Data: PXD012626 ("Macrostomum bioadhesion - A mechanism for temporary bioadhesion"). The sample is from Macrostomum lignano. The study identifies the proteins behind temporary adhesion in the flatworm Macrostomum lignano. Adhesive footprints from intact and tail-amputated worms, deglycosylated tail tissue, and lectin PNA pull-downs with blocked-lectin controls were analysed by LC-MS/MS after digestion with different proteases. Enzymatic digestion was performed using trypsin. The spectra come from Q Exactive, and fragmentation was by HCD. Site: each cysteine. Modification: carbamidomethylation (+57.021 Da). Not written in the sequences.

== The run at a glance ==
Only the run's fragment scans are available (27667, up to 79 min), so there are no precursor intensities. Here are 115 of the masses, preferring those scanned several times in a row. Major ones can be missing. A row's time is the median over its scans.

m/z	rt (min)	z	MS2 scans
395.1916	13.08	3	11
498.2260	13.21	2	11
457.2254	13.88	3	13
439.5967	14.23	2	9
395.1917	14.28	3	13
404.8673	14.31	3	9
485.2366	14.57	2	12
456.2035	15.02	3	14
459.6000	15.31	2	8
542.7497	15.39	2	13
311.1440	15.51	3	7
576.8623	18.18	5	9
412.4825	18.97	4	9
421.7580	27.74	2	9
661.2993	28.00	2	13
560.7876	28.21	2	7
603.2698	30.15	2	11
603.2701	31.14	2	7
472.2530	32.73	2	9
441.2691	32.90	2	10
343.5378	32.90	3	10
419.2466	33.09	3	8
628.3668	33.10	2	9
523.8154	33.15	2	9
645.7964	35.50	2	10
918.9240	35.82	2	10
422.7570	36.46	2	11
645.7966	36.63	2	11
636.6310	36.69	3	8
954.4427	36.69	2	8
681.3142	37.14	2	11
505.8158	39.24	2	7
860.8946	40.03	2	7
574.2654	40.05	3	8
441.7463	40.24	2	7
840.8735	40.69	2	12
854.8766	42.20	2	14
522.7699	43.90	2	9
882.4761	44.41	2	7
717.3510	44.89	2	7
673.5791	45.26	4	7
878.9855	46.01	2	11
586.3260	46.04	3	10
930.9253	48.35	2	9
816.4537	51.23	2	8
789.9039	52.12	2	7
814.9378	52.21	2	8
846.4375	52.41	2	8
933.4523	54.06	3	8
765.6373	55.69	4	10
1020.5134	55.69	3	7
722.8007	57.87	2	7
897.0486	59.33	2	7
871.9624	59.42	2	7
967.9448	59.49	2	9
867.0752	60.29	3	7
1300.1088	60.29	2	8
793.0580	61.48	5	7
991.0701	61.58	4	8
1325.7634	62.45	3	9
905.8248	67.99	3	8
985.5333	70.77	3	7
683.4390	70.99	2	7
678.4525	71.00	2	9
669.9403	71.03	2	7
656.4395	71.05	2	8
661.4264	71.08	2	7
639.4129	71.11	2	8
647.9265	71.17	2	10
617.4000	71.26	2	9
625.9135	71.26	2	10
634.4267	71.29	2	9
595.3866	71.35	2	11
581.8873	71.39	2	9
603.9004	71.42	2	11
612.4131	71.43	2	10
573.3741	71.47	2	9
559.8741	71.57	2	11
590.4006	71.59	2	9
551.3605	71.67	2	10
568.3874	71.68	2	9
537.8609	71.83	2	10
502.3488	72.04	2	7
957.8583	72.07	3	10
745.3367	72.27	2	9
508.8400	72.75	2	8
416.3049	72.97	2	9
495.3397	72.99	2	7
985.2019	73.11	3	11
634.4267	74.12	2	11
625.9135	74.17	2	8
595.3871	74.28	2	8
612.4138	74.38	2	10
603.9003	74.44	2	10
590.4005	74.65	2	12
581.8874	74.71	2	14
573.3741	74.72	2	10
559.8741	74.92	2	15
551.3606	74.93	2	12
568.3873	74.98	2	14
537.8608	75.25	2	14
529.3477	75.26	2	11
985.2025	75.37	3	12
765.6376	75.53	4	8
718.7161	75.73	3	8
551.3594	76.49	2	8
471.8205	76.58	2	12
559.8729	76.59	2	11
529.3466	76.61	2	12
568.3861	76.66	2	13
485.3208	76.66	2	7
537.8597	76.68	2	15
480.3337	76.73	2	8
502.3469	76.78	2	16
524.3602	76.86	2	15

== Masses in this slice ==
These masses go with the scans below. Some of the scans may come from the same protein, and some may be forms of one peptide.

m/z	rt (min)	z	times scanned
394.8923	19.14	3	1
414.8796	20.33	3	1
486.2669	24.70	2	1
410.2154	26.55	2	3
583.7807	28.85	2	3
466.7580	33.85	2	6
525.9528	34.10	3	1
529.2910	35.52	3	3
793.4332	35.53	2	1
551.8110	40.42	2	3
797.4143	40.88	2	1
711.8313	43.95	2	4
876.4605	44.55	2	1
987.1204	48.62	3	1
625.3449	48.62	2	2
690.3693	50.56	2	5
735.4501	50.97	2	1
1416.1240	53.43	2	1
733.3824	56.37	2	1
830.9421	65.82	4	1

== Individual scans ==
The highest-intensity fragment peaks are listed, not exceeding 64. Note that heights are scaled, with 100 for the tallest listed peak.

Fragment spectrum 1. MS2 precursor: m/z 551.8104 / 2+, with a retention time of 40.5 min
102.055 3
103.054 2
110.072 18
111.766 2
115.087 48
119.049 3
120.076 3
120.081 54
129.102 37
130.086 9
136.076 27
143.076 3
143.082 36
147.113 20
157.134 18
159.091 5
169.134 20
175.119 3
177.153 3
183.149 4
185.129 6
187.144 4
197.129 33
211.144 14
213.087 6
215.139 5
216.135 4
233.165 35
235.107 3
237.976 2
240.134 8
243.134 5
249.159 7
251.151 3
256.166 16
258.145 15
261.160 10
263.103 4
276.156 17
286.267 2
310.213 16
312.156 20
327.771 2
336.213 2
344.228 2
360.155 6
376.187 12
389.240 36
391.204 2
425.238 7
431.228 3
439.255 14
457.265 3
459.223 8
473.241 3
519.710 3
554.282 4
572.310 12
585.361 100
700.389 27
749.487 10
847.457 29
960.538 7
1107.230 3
Proposed peptides:
  AALFDPVIEK [confident]
Protein: Arginine kinase (BOX15_Mlig012848g1, A0A267GWT9)
What each peak is: 585.361: y5, 120.081: imm(F), 115.087: a2, 129.102: y1-18, 143.082: b2, 389.240: y3, 233.165: internal LF-28, 197.129: internal PV, 847.457: y7, 700.389: y6, 147.113: y1, 312.156: internal DPV, 169.134: internal PV-28, 157.134: internal AL-28, 276.156: y2, 310.213: internal PVI, 256.166: b3, 258.145: y2-18, 439.255: internal PVIE, 376.187: internal LFD, 261.160: internal LF, 130.086: y1-17, 459.223: internal FDPV, 425.238: internal DPVI, 960.538: y8, 360.155: internal FDP, 185.129: internal AL, 213.087: internal DP, 215.139: internal IE-28, 243.134: internal IE, 263.103: internal FD, 235.107: internal FD-28, 473.241: internal LFDP, 102.055: imm(E)

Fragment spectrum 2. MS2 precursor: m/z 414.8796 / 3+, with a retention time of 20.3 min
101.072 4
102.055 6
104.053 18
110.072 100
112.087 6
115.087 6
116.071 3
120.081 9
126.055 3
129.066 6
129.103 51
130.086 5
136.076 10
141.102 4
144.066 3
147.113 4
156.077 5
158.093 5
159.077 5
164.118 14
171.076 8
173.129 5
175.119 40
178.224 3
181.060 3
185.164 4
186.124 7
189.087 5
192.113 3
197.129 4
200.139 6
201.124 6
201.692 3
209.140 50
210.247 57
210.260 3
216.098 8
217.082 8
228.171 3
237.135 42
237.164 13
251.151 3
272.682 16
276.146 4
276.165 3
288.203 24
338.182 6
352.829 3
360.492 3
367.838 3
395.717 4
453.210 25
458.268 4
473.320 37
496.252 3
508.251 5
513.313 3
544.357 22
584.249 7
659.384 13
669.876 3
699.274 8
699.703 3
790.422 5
Proposed peptides:
  HVTDMDAGKLR [confident]
Protein: Arginine kinase (BOX15_Mlig012848g1, A0A267GWT9)
What each peak is: 110.072: imm(H), 209.140: a2, 237.135: b2, 175.119: y1, 473.320: y4, 453.210: b4, 288.203: y2, 544.357: y5, 104.053: imm(M), 272.682: y5(2+), 237.164: y4(2+), 659.384: y6, 217.082: internal TD, 699.274: b6, 186.124: internal GK, 584.249: b5, 200.139: y3-17(2+), 129.066: internal AG, 112.087: imm(R-17), 338.182: b3, 201.124: internal VT, 158.093: y1-17, 790.422: y7, 173.129: internal VT-28, 189.087: internal TD-28, 101.072: internal AG-28, 395.717: y7(2+)

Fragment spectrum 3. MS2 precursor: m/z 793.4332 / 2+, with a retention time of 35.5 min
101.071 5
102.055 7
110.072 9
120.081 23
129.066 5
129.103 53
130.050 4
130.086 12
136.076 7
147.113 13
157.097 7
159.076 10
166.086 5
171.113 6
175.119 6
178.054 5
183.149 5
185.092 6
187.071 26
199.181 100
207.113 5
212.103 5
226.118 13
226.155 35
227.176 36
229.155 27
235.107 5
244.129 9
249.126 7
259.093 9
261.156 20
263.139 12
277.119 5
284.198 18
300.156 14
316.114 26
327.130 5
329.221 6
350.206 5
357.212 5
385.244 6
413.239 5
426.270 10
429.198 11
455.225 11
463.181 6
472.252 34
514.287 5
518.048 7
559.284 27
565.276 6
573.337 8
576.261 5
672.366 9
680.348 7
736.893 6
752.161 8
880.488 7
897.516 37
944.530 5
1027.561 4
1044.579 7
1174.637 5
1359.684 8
Proposed peptides:
  LLGEEFPKISPNNK [confident]
Protein: Arginine kinase (BOX15_Mlig012848g1, A0A267GWT9)
What each peak is: 199.181: a2, 129.103: y1-18, 897.516: y8, 227.176: b2, 226.155: internal PK, 472.252: y4, 559.284: y5, 187.071: internal GE, 316.114: internal GEE, 120.081: imm(F), 261.156: y2, 284.198: b3, 300.156: internal LGE, 147.113: y1, 130.086: y1-17, 429.198: internal LGEE, 455.225: y4-17, 159.076: internal GE-28, 426.270: internal PKIS, 244.129: y2-17, 259.093: internal EE, 672.366: y6, 1359.684: y12, 102.055: imm(E), 880.488: y8-17, 1044.579: y9, 680.348: y12(2+), 157.097: internal SP-28, 463.181: internal GEEF, 185.092: internal SP, 385.244: a4, 171.113: internal LG, 736.893: y13(2+), 329.221: internal KIS, 212.103: internal PN, 514.287: b9(2+), 413.239: b4, 277.119: internal EF, 1027.561: y9-17

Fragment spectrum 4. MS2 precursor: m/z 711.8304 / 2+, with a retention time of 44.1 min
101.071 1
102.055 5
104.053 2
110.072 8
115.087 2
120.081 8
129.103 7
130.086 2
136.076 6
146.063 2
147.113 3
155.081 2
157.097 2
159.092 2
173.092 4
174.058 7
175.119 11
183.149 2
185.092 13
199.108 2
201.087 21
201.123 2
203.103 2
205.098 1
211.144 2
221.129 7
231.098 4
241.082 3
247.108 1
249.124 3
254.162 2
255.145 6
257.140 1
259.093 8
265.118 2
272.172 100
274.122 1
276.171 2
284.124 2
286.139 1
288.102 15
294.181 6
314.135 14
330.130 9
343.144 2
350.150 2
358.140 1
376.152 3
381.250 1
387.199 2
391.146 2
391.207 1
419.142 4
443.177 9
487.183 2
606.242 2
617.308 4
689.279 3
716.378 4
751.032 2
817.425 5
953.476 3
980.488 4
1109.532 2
Proposed peptides:
  (+42.01)-AAEEYTVVMDPR [confident]
Protein: Arginine kinase (BOX15_Mlig012848g1, A0A267GWT9)
What each peak is: 272.172: y2, 201.087: internal AE, 314.135: b3, 185.092: b2, 175.119: y1, 330.130: internal AEE, 443.177: b4, 259.093: internal EE, 136.076: imm(Y), 255.145: y2-17, 102.055: imm(E), 817.425: y7, 173.092: internal AE-28, 617.308: y5, 980.488: y8, 231.098: internal EE-28, 716.378: y6, 689.279: b6-18, 241.082: internal EE-18, 265.118: internal YT, 104.053: imm(M), 254.162: y2-18, 157.097: a2, 201.123: internal TV, 1109.532: y9, 387.199: y3, 606.242: b5, 286.139: a3, 247.108: internal YT-18

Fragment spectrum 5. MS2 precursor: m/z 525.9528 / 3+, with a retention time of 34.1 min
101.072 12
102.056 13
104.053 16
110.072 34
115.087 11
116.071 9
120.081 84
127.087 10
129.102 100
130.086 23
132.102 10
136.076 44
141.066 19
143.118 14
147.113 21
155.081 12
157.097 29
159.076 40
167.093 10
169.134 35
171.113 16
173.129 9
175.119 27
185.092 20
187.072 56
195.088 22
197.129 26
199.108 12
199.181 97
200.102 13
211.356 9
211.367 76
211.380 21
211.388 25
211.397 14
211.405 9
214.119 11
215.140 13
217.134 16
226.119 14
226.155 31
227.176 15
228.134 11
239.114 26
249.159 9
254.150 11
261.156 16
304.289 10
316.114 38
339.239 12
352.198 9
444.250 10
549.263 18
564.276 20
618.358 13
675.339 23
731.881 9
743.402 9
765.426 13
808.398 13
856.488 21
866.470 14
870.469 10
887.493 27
Proposed peptides:
  LLGEEFPKISSNNK [likely]
Protein: a variant or close relative of Arginine kinase (BOX15_Mlig012848g1, A0A267GWT9), if the peptide is right
What each peak is: 129.102: y1-18, 199.181: a2, 120.081: imm(F), 316.114: internal GEE, 887.493: y8, 130.086: y1-17, 675.339: y12(2+), 147.113: y1, 549.263: y5, 261.156: y2, 227.176: b2, 102.056: imm(E), 339.239: internal PKI, 870.469: y8-17, 444.250: y8(2+), 731.881: y13(2+)

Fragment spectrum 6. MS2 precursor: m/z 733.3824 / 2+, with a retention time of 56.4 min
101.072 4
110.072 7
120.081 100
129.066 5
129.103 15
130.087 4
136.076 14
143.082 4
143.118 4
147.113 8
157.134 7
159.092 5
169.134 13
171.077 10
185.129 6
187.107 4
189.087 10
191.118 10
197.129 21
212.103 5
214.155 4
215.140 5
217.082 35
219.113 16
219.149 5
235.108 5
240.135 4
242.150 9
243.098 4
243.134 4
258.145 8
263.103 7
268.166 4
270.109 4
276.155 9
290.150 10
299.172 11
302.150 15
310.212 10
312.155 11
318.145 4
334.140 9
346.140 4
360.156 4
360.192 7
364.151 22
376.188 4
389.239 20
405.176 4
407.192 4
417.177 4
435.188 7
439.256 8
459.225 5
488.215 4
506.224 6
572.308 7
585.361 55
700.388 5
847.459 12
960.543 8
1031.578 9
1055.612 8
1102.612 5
Relative to scan 1, this peptide measures about 363.14 Da heavier. Recurring here: that scan's y1, y2, y3, y5, y6, y7 and y8. Moved by the same mass: scan 1's b2 to 506.224 (b5 here).
Proposed peptides:
  TDFAALFDPVIEK [confident]
Protein: Arginine kinase (BOX15_Mlig012848g1, A0A267GWT9)
What each peak is: 120.081: imm(F), 585.361: y5, 217.082: b2, 364.151: b3, 197.129: internal PV, 389.239: y3, 219.113: internal FA, 129.103: y1-18, 169.134: internal PV-28, 847.459: y7, 312.155: internal DPV, 290.150: internal FAA, 310.212: internal PVI, 191.118: internal FA-28, 189.087: a2, 1031.578: y9, 334.140: internal DFA, 276.155: y2, 147.113: y1, 960.543: y8, 258.145: y2-18, 439.256: internal PVIE, 435.188: b4, 263.103: internal DF, 157.134: internal AL-28, 506.224: b5, 185.129: internal AL, 235.108: internal DF-28, 459.225: internal FDPV, 1102.612: y10, 700.388: y6, 215.140: internal IE-28, 130.087: y1-17, 488.215: b5-18, 243.134: internal IE, 360.156: internal FDP, 405.176: internal DFAA, 376.188: internal LFD, 346.140: b3-18, 407.192: a4, 417.177: b4-18, 143.082: internal AA

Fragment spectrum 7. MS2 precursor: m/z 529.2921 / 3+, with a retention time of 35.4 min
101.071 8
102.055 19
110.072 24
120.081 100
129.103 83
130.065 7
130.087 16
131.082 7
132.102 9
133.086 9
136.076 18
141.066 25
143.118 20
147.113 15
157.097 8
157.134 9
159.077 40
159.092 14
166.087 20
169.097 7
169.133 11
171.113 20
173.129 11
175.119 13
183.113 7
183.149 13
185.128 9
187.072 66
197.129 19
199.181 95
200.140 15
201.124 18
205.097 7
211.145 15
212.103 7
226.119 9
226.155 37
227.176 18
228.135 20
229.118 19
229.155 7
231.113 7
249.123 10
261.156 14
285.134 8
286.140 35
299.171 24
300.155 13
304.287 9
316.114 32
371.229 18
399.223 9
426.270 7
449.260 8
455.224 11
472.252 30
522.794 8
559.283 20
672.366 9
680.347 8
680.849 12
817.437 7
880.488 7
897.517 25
The same neutral mass as scan 3, at another charge and at about the same time. The peaks in common include scan 3's b2, y1, y2, y4, y5, y6, y8 and y12(2+).
Proposed peptides:
  LLGEEFPKISPNNK [confident]
Protein: Arginine kinase (BOX15_Mlig012848g1, A0A267GWT9)
What each peak is: 120.081: imm(F), 199.181: a2, 129.103: y1-18, 316.114: internal GEE, 472.252: y4, 897.517: y8, 559.283: y5, 102.055: imm(E), 227.176: b2, 130.087: y1-17, 147.113: y1, 261.156: y2, 300.155: internal LGE, 680.849: y12(2+) M+1, 455.224: y4-17, 672.366: y6, 449.260: y8(2+), 680.347: y12(2+), 522.794: y9(2+), 426.270: internal PKIS, 131.082: y2(2+), 880.488: y8-17

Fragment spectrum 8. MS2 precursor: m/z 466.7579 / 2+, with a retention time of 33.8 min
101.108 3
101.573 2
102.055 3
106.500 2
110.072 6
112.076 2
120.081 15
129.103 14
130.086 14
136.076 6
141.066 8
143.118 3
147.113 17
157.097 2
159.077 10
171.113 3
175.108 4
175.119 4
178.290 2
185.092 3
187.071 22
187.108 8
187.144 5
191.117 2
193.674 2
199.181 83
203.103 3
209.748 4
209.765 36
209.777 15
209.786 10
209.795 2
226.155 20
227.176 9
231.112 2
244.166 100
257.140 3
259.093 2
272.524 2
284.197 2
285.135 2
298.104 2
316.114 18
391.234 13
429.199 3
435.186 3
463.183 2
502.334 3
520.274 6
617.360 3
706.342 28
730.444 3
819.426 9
Relative to scan 3, the neutral mass is about 653.35 Da lighter. Shared peaks include that scan's b2, b3 and y1. Shifted by that mass: scan 3's y8 to 244.166 (y2 here), y9 to 391.234 (y3 here), y12 to 706.342 (y6 here).
Proposed peptides:
  LLGEEFPK [confident]
Protein: Arginine kinase (BOX15_Mlig012848g1, A0A267GWT9)
What each peak is: 244.166: y2, 199.181: a2, 706.342: y6, 187.071: internal GE, 226.155: y2-18, 316.114: internal GEE, 147.113: y1, 120.081: imm(F), 130.086: y1-17, 129.103: y1-18, 391.234: y3, 159.077: internal GE-28, 227.176: b2, 819.426: y7, 520.274: y4, 143.118: internal LG-28, 171.113: internal LG, 102.055: imm(E), 101.108: imm(K), 429.199: internal LGEE, 463.183: internal GEEF, 298.104: internal GEE-18, 284.197: b3, 259.093: internal EE

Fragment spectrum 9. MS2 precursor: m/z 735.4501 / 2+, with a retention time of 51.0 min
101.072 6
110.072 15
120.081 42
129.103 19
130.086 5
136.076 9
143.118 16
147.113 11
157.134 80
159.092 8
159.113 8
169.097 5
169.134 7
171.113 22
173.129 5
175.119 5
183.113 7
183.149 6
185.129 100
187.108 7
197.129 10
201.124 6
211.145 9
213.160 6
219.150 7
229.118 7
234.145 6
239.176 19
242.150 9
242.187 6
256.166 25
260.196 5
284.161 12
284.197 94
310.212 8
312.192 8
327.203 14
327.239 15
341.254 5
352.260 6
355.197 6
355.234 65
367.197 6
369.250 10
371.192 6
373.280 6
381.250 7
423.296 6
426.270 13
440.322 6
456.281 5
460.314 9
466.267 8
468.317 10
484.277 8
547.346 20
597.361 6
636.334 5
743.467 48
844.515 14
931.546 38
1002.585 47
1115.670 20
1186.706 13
Proposed peptides:
  AIVALASTPVSSLLK [confident]
Protein: Dehydrogenase/reductase SDR family member 1 (A0A1I8H8A4)
What each peak is: 185.129: b2, 284.197: b3, 157.134: a2, 355.234: b4, 743.467: y7, 1002.585: y10, 931.546: y9, 256.166: internal ALA, 171.113: internal VA, 547.346: y5, 1115.670: y11, 129.103: y1-18, 143.118: internal VA-28, 327.239: a4, 844.515: y8, 1186.706: y12, 284.161: internal PVS, 147.113: y1, 468.317: b5, 197.129: internal PV, 460.314: y4, 159.113: internal VS-28, 484.277: internal PVSSL, 169.134: internal PV-28, 183.113: internal SL-18, 187.108: internal VS, 213.160: internal IV, 242.187: y2-18, 201.124: internal SL, 373.280: y3, 597.361: internal PVSSLL, 440.322: a5, 371.192: internal PVSS, 260.196: y2, 130.086: y1-17, 169.097: internal VS-18, 173.129: internal SL-28

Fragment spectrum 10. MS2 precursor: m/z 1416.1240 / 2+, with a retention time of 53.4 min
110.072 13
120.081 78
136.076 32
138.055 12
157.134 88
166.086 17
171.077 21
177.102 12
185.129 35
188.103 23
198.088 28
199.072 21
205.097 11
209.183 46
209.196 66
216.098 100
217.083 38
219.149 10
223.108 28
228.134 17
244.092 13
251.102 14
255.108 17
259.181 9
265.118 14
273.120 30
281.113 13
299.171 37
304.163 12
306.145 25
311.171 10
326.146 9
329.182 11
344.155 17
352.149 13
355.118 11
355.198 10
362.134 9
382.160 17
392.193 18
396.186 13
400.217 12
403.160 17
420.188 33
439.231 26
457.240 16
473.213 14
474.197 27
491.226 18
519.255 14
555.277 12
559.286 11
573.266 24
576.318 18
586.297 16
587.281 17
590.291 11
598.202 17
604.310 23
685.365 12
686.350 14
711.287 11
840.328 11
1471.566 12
Proposed peptides:
  AINTGFVNEDSLVGCHAGDLESYTDF [probable]
Protein: Arginine kinase (BOX15_Mlig012848g1, A0A267GWT9)
What each peak is: 157.134: a2, 120.081: imm(F), 299.171: b3, 185.129: b2, 420.188: internal NTGF, 136.076: imm(Y), 273.120: internal NTG, 439.231: b5-18, 306.145: internal TGF, 604.310: b6, 576.318: a6, 587.281: b6-17, 382.160: y3, 255.108: internal NTG-18, 166.086: y1, 586.297: b6-18, 457.240: b5, 686.350: b7-17, 352.149: internal SYT, 244.092: internal AGD, 281.113: y2, 110.072: imm(H), 400.217: b4, 304.163: internal GFV, 685.365: b7-18, 1471.566: y13, 355.118: internal GCH, 329.182: internal INT, 311.171: internal INT-18

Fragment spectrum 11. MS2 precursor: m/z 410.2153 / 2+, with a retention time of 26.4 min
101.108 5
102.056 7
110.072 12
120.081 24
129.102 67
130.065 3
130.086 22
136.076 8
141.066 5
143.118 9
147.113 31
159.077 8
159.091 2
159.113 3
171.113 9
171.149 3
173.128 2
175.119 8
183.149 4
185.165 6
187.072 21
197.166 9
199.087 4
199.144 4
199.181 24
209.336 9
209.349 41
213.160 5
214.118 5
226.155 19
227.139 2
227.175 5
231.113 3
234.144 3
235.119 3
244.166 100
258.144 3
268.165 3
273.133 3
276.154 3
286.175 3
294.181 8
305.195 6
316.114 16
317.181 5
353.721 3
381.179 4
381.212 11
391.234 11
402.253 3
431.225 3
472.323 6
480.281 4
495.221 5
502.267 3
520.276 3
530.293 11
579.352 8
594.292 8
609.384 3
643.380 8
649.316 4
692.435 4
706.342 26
Compared with scan 8, this peptide measures about 113.09 Da lighter. Recurring here: that scan's y1, y2, y3, y4 and y6. Moved by the same mass: scan 8's b3 to 171.113 (b2 here).
Proposed peptides:
  LGEEFPK [confident]
Protein: Arginine kinase (BOX15_Mlig012848g1, A0A267GWT9)
What each peak is: 244.166: y2, 129.102: y1-18, 147.113: y1, 706.342: y6, 120.081: imm(F), 130.086: y1-17, 226.155: y2-18, 316.114: internal GEE, 391.234: y3, 143.118: a2, 171.113: b2, 102.056: imm(E), 101.108: imm(K), 649.316: y5, 502.267: y4-18, 520.276: y4, 227.139: y2-17

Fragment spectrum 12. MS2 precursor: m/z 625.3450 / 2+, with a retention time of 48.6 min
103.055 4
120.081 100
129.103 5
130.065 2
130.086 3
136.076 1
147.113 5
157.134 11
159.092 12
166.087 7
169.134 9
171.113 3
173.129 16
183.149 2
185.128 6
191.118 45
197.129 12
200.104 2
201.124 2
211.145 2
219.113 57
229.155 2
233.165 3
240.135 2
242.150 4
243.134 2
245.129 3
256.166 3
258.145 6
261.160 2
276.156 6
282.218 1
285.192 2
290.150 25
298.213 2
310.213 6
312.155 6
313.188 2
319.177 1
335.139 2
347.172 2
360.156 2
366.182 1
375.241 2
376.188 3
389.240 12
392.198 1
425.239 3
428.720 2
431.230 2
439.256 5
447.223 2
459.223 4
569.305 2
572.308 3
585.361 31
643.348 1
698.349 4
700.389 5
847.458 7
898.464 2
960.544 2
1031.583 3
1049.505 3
Compared with scan 1, the neutral mass is about 147.07 Da heavier. The peaks in common include that scan's y1, y2, y3, y5, y6, y7 and y8. Shifted by that mass: scan 1's b2 to 290.150 (b3 here).
Proposed peptides:
  FAALFDPVIEK [confident]
Protein: Arginine kinase (BOX15_Mlig012848g1, A0A267GWT9)
What each peak is: 120.081: imm(F), 219.113: b2, 191.118: a2, 585.361: y5, 290.150: b3, 389.240: y3, 197.129: internal PV, 157.134: internal AL-28, 169.134: internal PV-28, 847.458: y7, 276.156: y2, 310.213: internal PVI, 258.145: y2-18, 312.155: internal DPV, 185.128: internal AL, 700.389: y6, 147.113: y1, 129.103: y1-18, 439.256: internal PVIE, 459.223: internal FDPV, 1031.583: y9, 425.239: internal DPVI, 130.086: y1-17, 256.166: internal AAL, 376.188: internal LFD, 233.165: internal LF-28, 960.544: y8, 261.160: internal LF, 360.156: internal FDP, 447.223: internal ALFD, 243.134: internal IE

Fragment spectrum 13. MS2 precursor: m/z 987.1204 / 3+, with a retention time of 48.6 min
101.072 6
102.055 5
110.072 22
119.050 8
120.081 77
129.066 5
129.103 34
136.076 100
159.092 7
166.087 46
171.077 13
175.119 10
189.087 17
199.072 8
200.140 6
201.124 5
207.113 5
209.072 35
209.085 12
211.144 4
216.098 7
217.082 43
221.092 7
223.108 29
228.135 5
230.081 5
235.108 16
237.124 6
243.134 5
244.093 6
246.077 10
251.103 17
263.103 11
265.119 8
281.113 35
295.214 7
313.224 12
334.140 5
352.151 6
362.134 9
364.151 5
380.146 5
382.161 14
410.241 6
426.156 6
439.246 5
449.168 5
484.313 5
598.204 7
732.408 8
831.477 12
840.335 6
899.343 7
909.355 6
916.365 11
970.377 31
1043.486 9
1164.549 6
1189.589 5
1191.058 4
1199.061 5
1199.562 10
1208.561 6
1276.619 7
Relative to scan 10, the neutral mass is about 128.11 Da heavier. Shared peaks include that scan's y1, y2 and y3. Moved by the same mass: that scan's b6 to 732.408 (b7 here).
Proposed peptides:
  KAINTGFVNEDSLVGCHAGDLESYTDF [probable]
Protein: Arginine kinase (BOX15_Mlig012848g1, A0A267GWT9)
What each peak is: 136.076: imm(Y), 120.081: imm(F), 166.087: y1, 217.082: internal ES, 281.113: y2, 223.108: internal SY-28, 110.072: imm(H), 189.087: internal ES-28, 251.103: internal SY, 382.161: y3, 313.224: b3, 831.477: b8, 263.103: y2-18, 1199.562: b23-17(2+), 1043.486: b20(2+), 362.134: internal ESY-18, 732.408: b7, 199.072: internal ES-18, 265.119: internal YT, 295.214: b3-18, 216.098: internal NT, 1276.619: b12, 244.093: internal NE, 410.241: b4-17, 101.072: internal AG-28, 237.124: internal YT-28, 200.140: b2, 1164.549: b22(2+), 426.156: internal GCHA, 352.151: internal SYT, 1199.061: b23-18(2+), 1189.589: b11, 102.055: imm(E), 334.140: internal SYT-18, 201.124: internal SL, 228.135: internal IN, 380.146: internal ESY, 129.066: internal AG, 243.134: internal LE, 364.151: y3-18

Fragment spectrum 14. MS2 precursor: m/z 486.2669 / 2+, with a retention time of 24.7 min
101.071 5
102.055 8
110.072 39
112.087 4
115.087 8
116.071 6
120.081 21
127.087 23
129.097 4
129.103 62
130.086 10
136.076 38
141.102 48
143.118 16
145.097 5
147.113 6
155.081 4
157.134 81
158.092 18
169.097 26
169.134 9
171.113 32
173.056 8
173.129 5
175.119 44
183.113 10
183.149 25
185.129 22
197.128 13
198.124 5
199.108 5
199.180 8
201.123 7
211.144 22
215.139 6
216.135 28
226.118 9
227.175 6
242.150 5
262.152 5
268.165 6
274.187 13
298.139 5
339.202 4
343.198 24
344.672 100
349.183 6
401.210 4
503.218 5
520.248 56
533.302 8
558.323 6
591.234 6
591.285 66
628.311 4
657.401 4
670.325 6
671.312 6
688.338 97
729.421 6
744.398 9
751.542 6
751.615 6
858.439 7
Proposed peptides:
  LGLPAGNSSR [confident]
Protein: Hemerythrin domain-containing protein (A0A1I8J8A8)
What each peak is: 344.672: y7(2+), 688.338: y7, 591.285: y6, 520.248: y5, 141.102: internal PA-28, 175.119: y1, 171.113: b2, 169.097: internal PA, 183.149: internal LP-28, 211.144: internal LP, 158.092: y1-17, 143.118: a2, 226.118: internal PAG, 858.439: y9, 268.165: internal GLP, 349.183: y3, 670.325: y7-18, 671.312: y7-17, 262.152: y2, 503.218: y5-17, 112.087: imm(R-17), 339.202: internal GLPA, 401.210: y8(2+)

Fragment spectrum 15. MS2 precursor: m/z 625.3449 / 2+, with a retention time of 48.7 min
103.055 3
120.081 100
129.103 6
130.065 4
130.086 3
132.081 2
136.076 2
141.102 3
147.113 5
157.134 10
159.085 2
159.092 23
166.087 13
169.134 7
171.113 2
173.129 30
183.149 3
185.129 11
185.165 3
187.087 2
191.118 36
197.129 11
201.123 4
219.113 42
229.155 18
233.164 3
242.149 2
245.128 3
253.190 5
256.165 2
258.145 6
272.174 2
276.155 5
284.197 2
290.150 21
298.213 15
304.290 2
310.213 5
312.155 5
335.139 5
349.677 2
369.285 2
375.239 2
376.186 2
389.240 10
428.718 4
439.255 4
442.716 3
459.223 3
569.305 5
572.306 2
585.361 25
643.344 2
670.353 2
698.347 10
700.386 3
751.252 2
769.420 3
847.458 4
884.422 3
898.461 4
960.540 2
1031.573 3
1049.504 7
The same precursor as scan 12 and at about the same time. The peaks in common include that scan's y1, y2, y3, y5, y6, y7, y8 and y9.
Proposed peptides:
  FAALFDPVIEK [confident]
Protein: Arginine kinase (BOX15_Mlig012848g1, A0A267GWT9)
What each peak is: 120.081: imm(F), 219.113: b2, 191.118: a2, 585.361: y5, 290.150: b3, 197.129: internal PV, 185.129: internal AL, 389.240: y3, 157.134: internal AL-28, 169.134: internal PV-28, 258.145: y2-18, 129.103: y1-18, 276.155: y2, 147.113: y1, 312.155: internal DPV, 310.213: internal PVI, 847.458: y7, 439.255: internal PVIE, 700.386: y6, 130.086: y1-17, 1031.573: y9, 459.223: internal FDPV, 256.165: internal AAL, 376.186: internal LFD, 960.540: y8

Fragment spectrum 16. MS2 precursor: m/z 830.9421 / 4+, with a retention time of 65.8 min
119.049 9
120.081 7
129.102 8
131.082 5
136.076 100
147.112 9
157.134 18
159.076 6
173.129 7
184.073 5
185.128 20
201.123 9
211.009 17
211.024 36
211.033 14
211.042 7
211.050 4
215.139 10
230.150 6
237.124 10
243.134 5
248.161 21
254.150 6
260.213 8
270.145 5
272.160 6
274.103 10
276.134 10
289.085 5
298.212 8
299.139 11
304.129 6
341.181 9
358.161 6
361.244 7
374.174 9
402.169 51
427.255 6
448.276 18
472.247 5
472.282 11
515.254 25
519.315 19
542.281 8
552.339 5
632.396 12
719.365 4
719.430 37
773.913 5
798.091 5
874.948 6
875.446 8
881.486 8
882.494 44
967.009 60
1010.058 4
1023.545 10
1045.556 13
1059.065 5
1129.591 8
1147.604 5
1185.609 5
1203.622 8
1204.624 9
Proposed peptides:
  LAIEDLMKRVFETLTGDLAGTYYSLASLTK with an M+1 precursor [confident]
Protein: Arginine kinase (BOX15_Mlig012848g1, A0A267GWT9)
What each peak is: 136.076: imm(Y), 967.009: b17(2+), 882.494: y8, 719.430: y7, 248.161: y2, 185.128: b2, 519.315: y5, 157.134: a2, 448.276: y4, 1045.556: y9, 632.396: y6, 215.139: internal TL, 1023.545: b18(2+), 274.103: internal TGD, 201.123: internal SL, 147.112: y1, 1204.624: y11 M+1, 129.102: y1-18, 298.212: b3, 1203.622: y11, 542.281: b5, 120.081: imm(F), 361.244: y3, 173.129: internal SL-28, 272.160: internal LTG, 230.150: y2-18, 159.076: internal TG, 427.255: b4, 358.161: internal IED, 254.150: internal LTG-18, 773.913: b13(2+), 131.082: internal TG-28, 1185.609: y11-18, 243.134: internal IE, 1059.065: b19(2+)

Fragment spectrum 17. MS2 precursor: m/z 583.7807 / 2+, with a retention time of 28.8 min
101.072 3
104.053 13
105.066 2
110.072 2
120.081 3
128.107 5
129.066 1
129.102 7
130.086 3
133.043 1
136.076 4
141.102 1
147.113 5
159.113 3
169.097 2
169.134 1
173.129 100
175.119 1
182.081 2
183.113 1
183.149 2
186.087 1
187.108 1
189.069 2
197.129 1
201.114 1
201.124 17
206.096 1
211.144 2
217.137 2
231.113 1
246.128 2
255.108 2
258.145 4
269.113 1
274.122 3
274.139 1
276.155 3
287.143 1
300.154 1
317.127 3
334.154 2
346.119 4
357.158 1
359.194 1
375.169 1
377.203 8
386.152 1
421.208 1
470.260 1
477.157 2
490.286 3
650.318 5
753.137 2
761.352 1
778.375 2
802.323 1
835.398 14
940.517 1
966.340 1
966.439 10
Proposed peptides:
  SIMGQCLTEK [confident]
Protein: Arginine kinase (BOX15_Mlig012848g1, A0A267GWT9)
What each peak is: 173.129: a2, 201.124: b2, 835.398: y7, 104.053: imm(M), 966.439: y8, 377.203: y3, 129.102: y1-18, 650.318: y5, 147.113: y1, 346.119: internal GQC, 258.145: y2-18, 101.072: imm(Q), 490.286: y4, 130.086: y1-17, 317.127: internal MGQ, 276.155: y2, 274.122: internal CL, 778.375: y6, 189.069: internal MG, 246.128: internal CL-28, 477.157: internal MGQC, 357.158: internal CLT-18, 186.087: internal GQ, 375.169: internal CLT, 761.352: y6-17, 133.043: imm(C(cam)), 183.113: b2-18, 359.194: y3-18

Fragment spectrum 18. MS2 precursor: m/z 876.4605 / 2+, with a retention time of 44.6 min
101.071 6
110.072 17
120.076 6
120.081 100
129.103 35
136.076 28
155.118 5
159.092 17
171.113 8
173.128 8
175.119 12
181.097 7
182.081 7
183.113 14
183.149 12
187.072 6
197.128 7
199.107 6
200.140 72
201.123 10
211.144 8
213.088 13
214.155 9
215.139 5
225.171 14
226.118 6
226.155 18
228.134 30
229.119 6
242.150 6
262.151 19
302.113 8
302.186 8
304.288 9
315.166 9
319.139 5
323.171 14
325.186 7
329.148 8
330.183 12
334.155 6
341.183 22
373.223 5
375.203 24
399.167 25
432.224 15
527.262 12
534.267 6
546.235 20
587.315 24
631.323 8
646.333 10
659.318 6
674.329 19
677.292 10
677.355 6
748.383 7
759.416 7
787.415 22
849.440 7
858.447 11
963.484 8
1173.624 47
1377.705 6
Proposed peptides:
  NLFGFPLNTAGTKESR [confident]
Protein: Arginine kinase (BOX15_Mlig012848g1, A0A267GWT9)
What each peak is: 120.081: imm(F), 200.140: a2, 1173.624: y11, 228.134: b2, 587.315: y11(2+), 375.203: b3, 262.151: y2, 432.224: b4, 183.149: internal PL-28, 175.119: y1, 963.484: y9, 211.144: internal PL, 325.186: internal PLN, 849.440: y8, 659.318: b6-17, 677.355: y6, 1377.705: y13

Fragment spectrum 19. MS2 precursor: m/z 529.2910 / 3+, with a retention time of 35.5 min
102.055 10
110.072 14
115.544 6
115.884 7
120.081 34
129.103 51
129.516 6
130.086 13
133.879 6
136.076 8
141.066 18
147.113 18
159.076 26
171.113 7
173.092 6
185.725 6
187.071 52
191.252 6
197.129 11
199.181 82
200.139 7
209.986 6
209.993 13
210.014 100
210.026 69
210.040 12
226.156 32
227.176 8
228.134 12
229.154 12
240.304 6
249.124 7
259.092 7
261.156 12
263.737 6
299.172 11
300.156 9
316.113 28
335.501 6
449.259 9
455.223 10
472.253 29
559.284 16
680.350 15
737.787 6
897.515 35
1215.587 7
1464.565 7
Same neutral mass as scan 3, in a different charge state and at about the same time. The peaks in common include scan 3's b2, y1, y2, y4, y5, y8 and y12(2+).
Proposed peptides:
  LLGEEFPKISPNNK [probable]
Protein: Arginine kinase (BOX15_Mlig012848g1, A0A267GWT9)
What each peak is: 199.181: a2, 129.103: y1-18, 897.515: y8, 120.081: imm(F), 472.253: y4, 316.113: internal GEE, 147.113: y1, 559.284: y5, 680.350: y12(2+), 130.086: y1-17, 261.156: y2, 455.223: y4-17, 102.055: imm(E), 449.259: y8(2+), 300.156: internal LGE, 227.176: b2

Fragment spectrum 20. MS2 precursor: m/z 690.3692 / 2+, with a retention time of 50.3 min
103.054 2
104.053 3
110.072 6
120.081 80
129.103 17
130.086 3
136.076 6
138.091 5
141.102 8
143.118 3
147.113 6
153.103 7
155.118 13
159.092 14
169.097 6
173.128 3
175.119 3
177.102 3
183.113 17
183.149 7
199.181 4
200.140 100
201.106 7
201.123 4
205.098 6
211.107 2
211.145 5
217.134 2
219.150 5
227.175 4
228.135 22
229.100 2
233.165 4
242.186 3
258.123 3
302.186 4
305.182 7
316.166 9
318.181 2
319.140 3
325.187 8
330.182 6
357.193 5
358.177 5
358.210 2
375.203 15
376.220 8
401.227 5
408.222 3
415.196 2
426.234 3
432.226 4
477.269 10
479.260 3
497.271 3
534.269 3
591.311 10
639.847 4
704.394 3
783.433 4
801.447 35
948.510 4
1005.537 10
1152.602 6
Compared with scan 18, this peptide measures about 372.18 Da lighter. Shared peaks include scan 18's b2, b3 and b4. Moved by the same mass, divided by the ion's charge: scan 18's y8 to 477.269 (y5 here), y9 to 591.311 (y6 here), y11 to 801.447 (y8 here), y11(2+) to 401.227 (y8(2+) here), y13 to 1005.537 (y10 here).
Proposed peptides:
  NLFGFPLNTAGTK [confident]
Protein: Arginine kinase (BOX15_Mlig012848g1, A0A267GWT9)
What each peak is: 200.140: a2, 120.081: imm(F), 801.447: y8, 228.135: b2, 129.103: y1-18, 375.203: b3, 1005.537: y10, 477.269: y5, 591.311: y6, 376.220: y4, 325.187: internal PLN, 305.182: y3, 183.149: internal PL-28, 205.098: internal FG, 147.113: y1, 1152.602: y11, 211.145: internal PL, 401.227: y8(2+), 358.177: b3-17, 357.193: b3-18, 432.226: b4, 783.433: y8-18, 948.510: y9, 130.086: y1-17, 177.102: internal FG-28, 426.234: internal PLNT, 704.394: y7, 497.271: internal PLNTA, 415.196: b4-17, 318.181: internal LFG, 358.210: y4-18, 211.107: b2-17

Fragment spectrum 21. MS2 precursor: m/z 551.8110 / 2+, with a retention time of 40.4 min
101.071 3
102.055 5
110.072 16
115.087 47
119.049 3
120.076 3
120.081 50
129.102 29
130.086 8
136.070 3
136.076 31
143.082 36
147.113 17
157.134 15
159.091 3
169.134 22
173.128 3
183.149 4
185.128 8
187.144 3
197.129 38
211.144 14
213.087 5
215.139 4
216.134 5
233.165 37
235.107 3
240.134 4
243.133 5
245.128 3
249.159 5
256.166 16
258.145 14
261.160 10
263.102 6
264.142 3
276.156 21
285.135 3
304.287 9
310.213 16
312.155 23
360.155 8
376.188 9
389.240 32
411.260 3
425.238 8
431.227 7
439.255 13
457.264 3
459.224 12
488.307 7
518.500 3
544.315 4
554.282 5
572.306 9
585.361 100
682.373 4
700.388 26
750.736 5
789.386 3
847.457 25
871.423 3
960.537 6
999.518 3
Same precursor as scan 1 and at about the same time. Recurring here: that scan's b3, y1, y2, y3, y5, y6, y7 and y8.
Proposed peptides:
  AALFDPVIEK [confident]
Protein: Arginine kinase (BOX15_Mlig012848g1, A0A267GWT9)
What each peak is: 585.361: y5, 120.081: imm(F), 115.087: a2, 197.129: internal PV, 233.165: internal LF-28, 143.082: b2, 389.240: y3, 129.102: y1-18, 700.388: y6, 847.457: y7, 312.155: internal DPV, 169.134: internal PV-28, 276.156: y2, 147.113: y1, 256.166: b3, 310.213: internal PVI, 157.134: internal AL-28, 258.145: y2-18, 439.255: internal PVIE, 459.224: internal FDPV, 261.160: internal LF, 376.188: internal LFD, 130.086: y1-17, 185.128: internal AL, 425.238: internal DPVI, 360.155: internal FDP, 488.307: y4, 263.102: internal FD, 960.537: y8, 243.133: internal IE, 102.055: imm(E), 213.087: internal DP, 215.139: internal IE-28, 682.373: y6-18, 235.107: internal FD-28

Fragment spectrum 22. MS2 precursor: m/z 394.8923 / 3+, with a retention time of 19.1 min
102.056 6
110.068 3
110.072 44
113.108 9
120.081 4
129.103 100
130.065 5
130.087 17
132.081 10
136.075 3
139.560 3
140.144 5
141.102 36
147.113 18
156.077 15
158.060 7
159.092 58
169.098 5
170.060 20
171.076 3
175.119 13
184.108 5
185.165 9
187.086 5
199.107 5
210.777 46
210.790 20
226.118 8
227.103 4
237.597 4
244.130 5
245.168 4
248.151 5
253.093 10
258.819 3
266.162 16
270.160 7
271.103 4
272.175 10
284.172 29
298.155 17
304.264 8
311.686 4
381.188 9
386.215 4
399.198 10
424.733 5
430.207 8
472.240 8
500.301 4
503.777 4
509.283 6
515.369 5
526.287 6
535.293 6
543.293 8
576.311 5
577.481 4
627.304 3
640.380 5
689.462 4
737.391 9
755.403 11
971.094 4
Proposed peptides:
  IWKDLKDHK [confident]
Protein: Arginine kinase (BOX15_Mlig012848g1, A0A267GWT9)
What each peak is: 129.103: y1-18, 159.092: imm(W), 110.072: imm(H), 284.172: y2, 147.113: y1, 130.087: y1-17, 266.162: y2-18, 755.403: y6, 272.175: a2, 399.198: y3, 737.391: y6-18, 381.188: y3-18, 430.207: internal WKD, 543.293: b4, 472.240: internal DLKD, 526.287: y8-18(2+), 509.283: y4-18, 535.293: y8(2+), 640.380: y5, 311.686: y5-18(2+)

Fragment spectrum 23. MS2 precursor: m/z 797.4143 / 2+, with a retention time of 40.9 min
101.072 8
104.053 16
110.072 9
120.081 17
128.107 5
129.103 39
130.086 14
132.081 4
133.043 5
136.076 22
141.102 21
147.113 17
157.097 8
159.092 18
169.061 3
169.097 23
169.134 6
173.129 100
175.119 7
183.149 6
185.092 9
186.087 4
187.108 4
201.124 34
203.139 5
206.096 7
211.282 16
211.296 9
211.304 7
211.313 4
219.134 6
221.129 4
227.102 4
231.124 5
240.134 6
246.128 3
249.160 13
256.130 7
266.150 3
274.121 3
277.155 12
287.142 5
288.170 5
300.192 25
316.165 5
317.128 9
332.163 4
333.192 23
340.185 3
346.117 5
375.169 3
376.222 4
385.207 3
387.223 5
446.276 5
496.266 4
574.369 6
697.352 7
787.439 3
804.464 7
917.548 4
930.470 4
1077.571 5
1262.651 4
Against scan 17, this peptide measures about 427.27 Da heavier. Recurring here: that scan's b2 and y1. Moved by the same mass: scan 17's y3 to 804.464 (y6 here), y4 to 917.548 (y7 here), y5 to 1077.571 (y8 here), y7 to 1262.651 (y10 here).
Proposed peptides:
  SIMGQCLTEKIWK [probable]
Protein: Arginine kinase (BOX15_Mlig012848g1, A0A267GWT9)
What each peak is: 173.129: a2, 129.103: y1-18, 201.124: b2, 333.192: y2, 159.092: imm(W), 147.113: y1, 104.053: imm(M), 130.086: y1-17, 317.128: internal MGQ, 101.072: imm(Q), 804.464: y6, 697.352: y11(2+), 574.369: y4, 446.276: y3, 346.117: internal GQC, 1077.571: y8, 316.165: y2-17, 133.043: imm(C(cam)), 1262.651: y10, 332.163: b3, 186.087: internal GQ, 917.548: y7, 246.128: internal CL-28, 787.439: y6-17, 375.169: internal CLT, 274.121: internal CL

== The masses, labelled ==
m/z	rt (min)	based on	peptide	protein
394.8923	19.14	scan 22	IWKDLKDHK	Arginine kinase (A0A267GWT9)
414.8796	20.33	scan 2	HVTDMDAGKLR	Arginine kinase (A0A267GWT9)
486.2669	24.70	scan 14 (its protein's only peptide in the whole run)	LGLPAGNSSR	Hemerythrin domain-containing protein (A0A1I8J8A8) (rests on one peptide)
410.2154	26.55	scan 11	LGEEFPK	Arginine kinase (A0A267GWT9)
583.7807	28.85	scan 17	SIMGQCLTEK	Arginine kinase (A0A267GWT9)
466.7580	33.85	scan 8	LLGEEFPK	Arginine kinase (A0A267GWT9)
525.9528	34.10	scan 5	LLGEEFPKISSNNK (uncertain)	a variant or close relative of Arginine kinase (A0A267GWT9), if the peptide is right
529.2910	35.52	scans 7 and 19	LLGEEFPKISPNNK	Arginine kinase (A0A267GWT9)
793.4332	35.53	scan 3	LLGEEFPKISPNNK	Arginine kinase (A0A267GWT9)
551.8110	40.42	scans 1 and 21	AALFDPVIEK	Arginine kinase (A0A267GWT9)
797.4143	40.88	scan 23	SIMGQCLTEKIWK	Arginine kinase (A0A267GWT9)
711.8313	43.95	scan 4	(+42.01)-AAEEYTVVMDPR	Arginine kinase (A0A267GWT9)
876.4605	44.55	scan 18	NLFGFPLNTAGTKESR	Arginine kinase (A0A267GWT9)
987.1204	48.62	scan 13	KAINTGFVNEDSLVGCHAGDLESYTDF	Arginine kinase (A0A267GWT9)
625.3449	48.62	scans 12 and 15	FAALFDPVIEK	Arginine kinase (A0A267GWT9)
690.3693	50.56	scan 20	NLFGFPLNTAGTK	Arginine kinase (A0A267GWT9)
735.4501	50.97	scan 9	AIVALASTPVSSLLK	Dehydrogenase/reductase SDR family member 1 (A0A1I8H8A4)
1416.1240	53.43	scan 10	AINTGFVNEDSLVGCHAGDLESYTDF	Arginine kinase (A0A267GWT9)
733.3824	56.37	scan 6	TDFAALFDPVIEK	Arginine kinase (A0A267GWT9)
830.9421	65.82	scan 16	LAIEDLMKRVFETLTGDLAGTYYSLASLTK with an M+1 precursor	Arginine kinase (A0A267GWT9)

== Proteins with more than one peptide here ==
- Scans 1, 2, 3, 4, 6, 7, 8, 10, 11, 12, 13, 15, 16, 17, 18, 19, 20, 21, 22 and 23: 16 peptides of Arginine kinase (BOX15_Mlig012848g1, A0A267GWT9). These scans cover residues 2-46, 56-92, 103-113 and 132-177 of its 367 residues. Scan 5 may belong here too.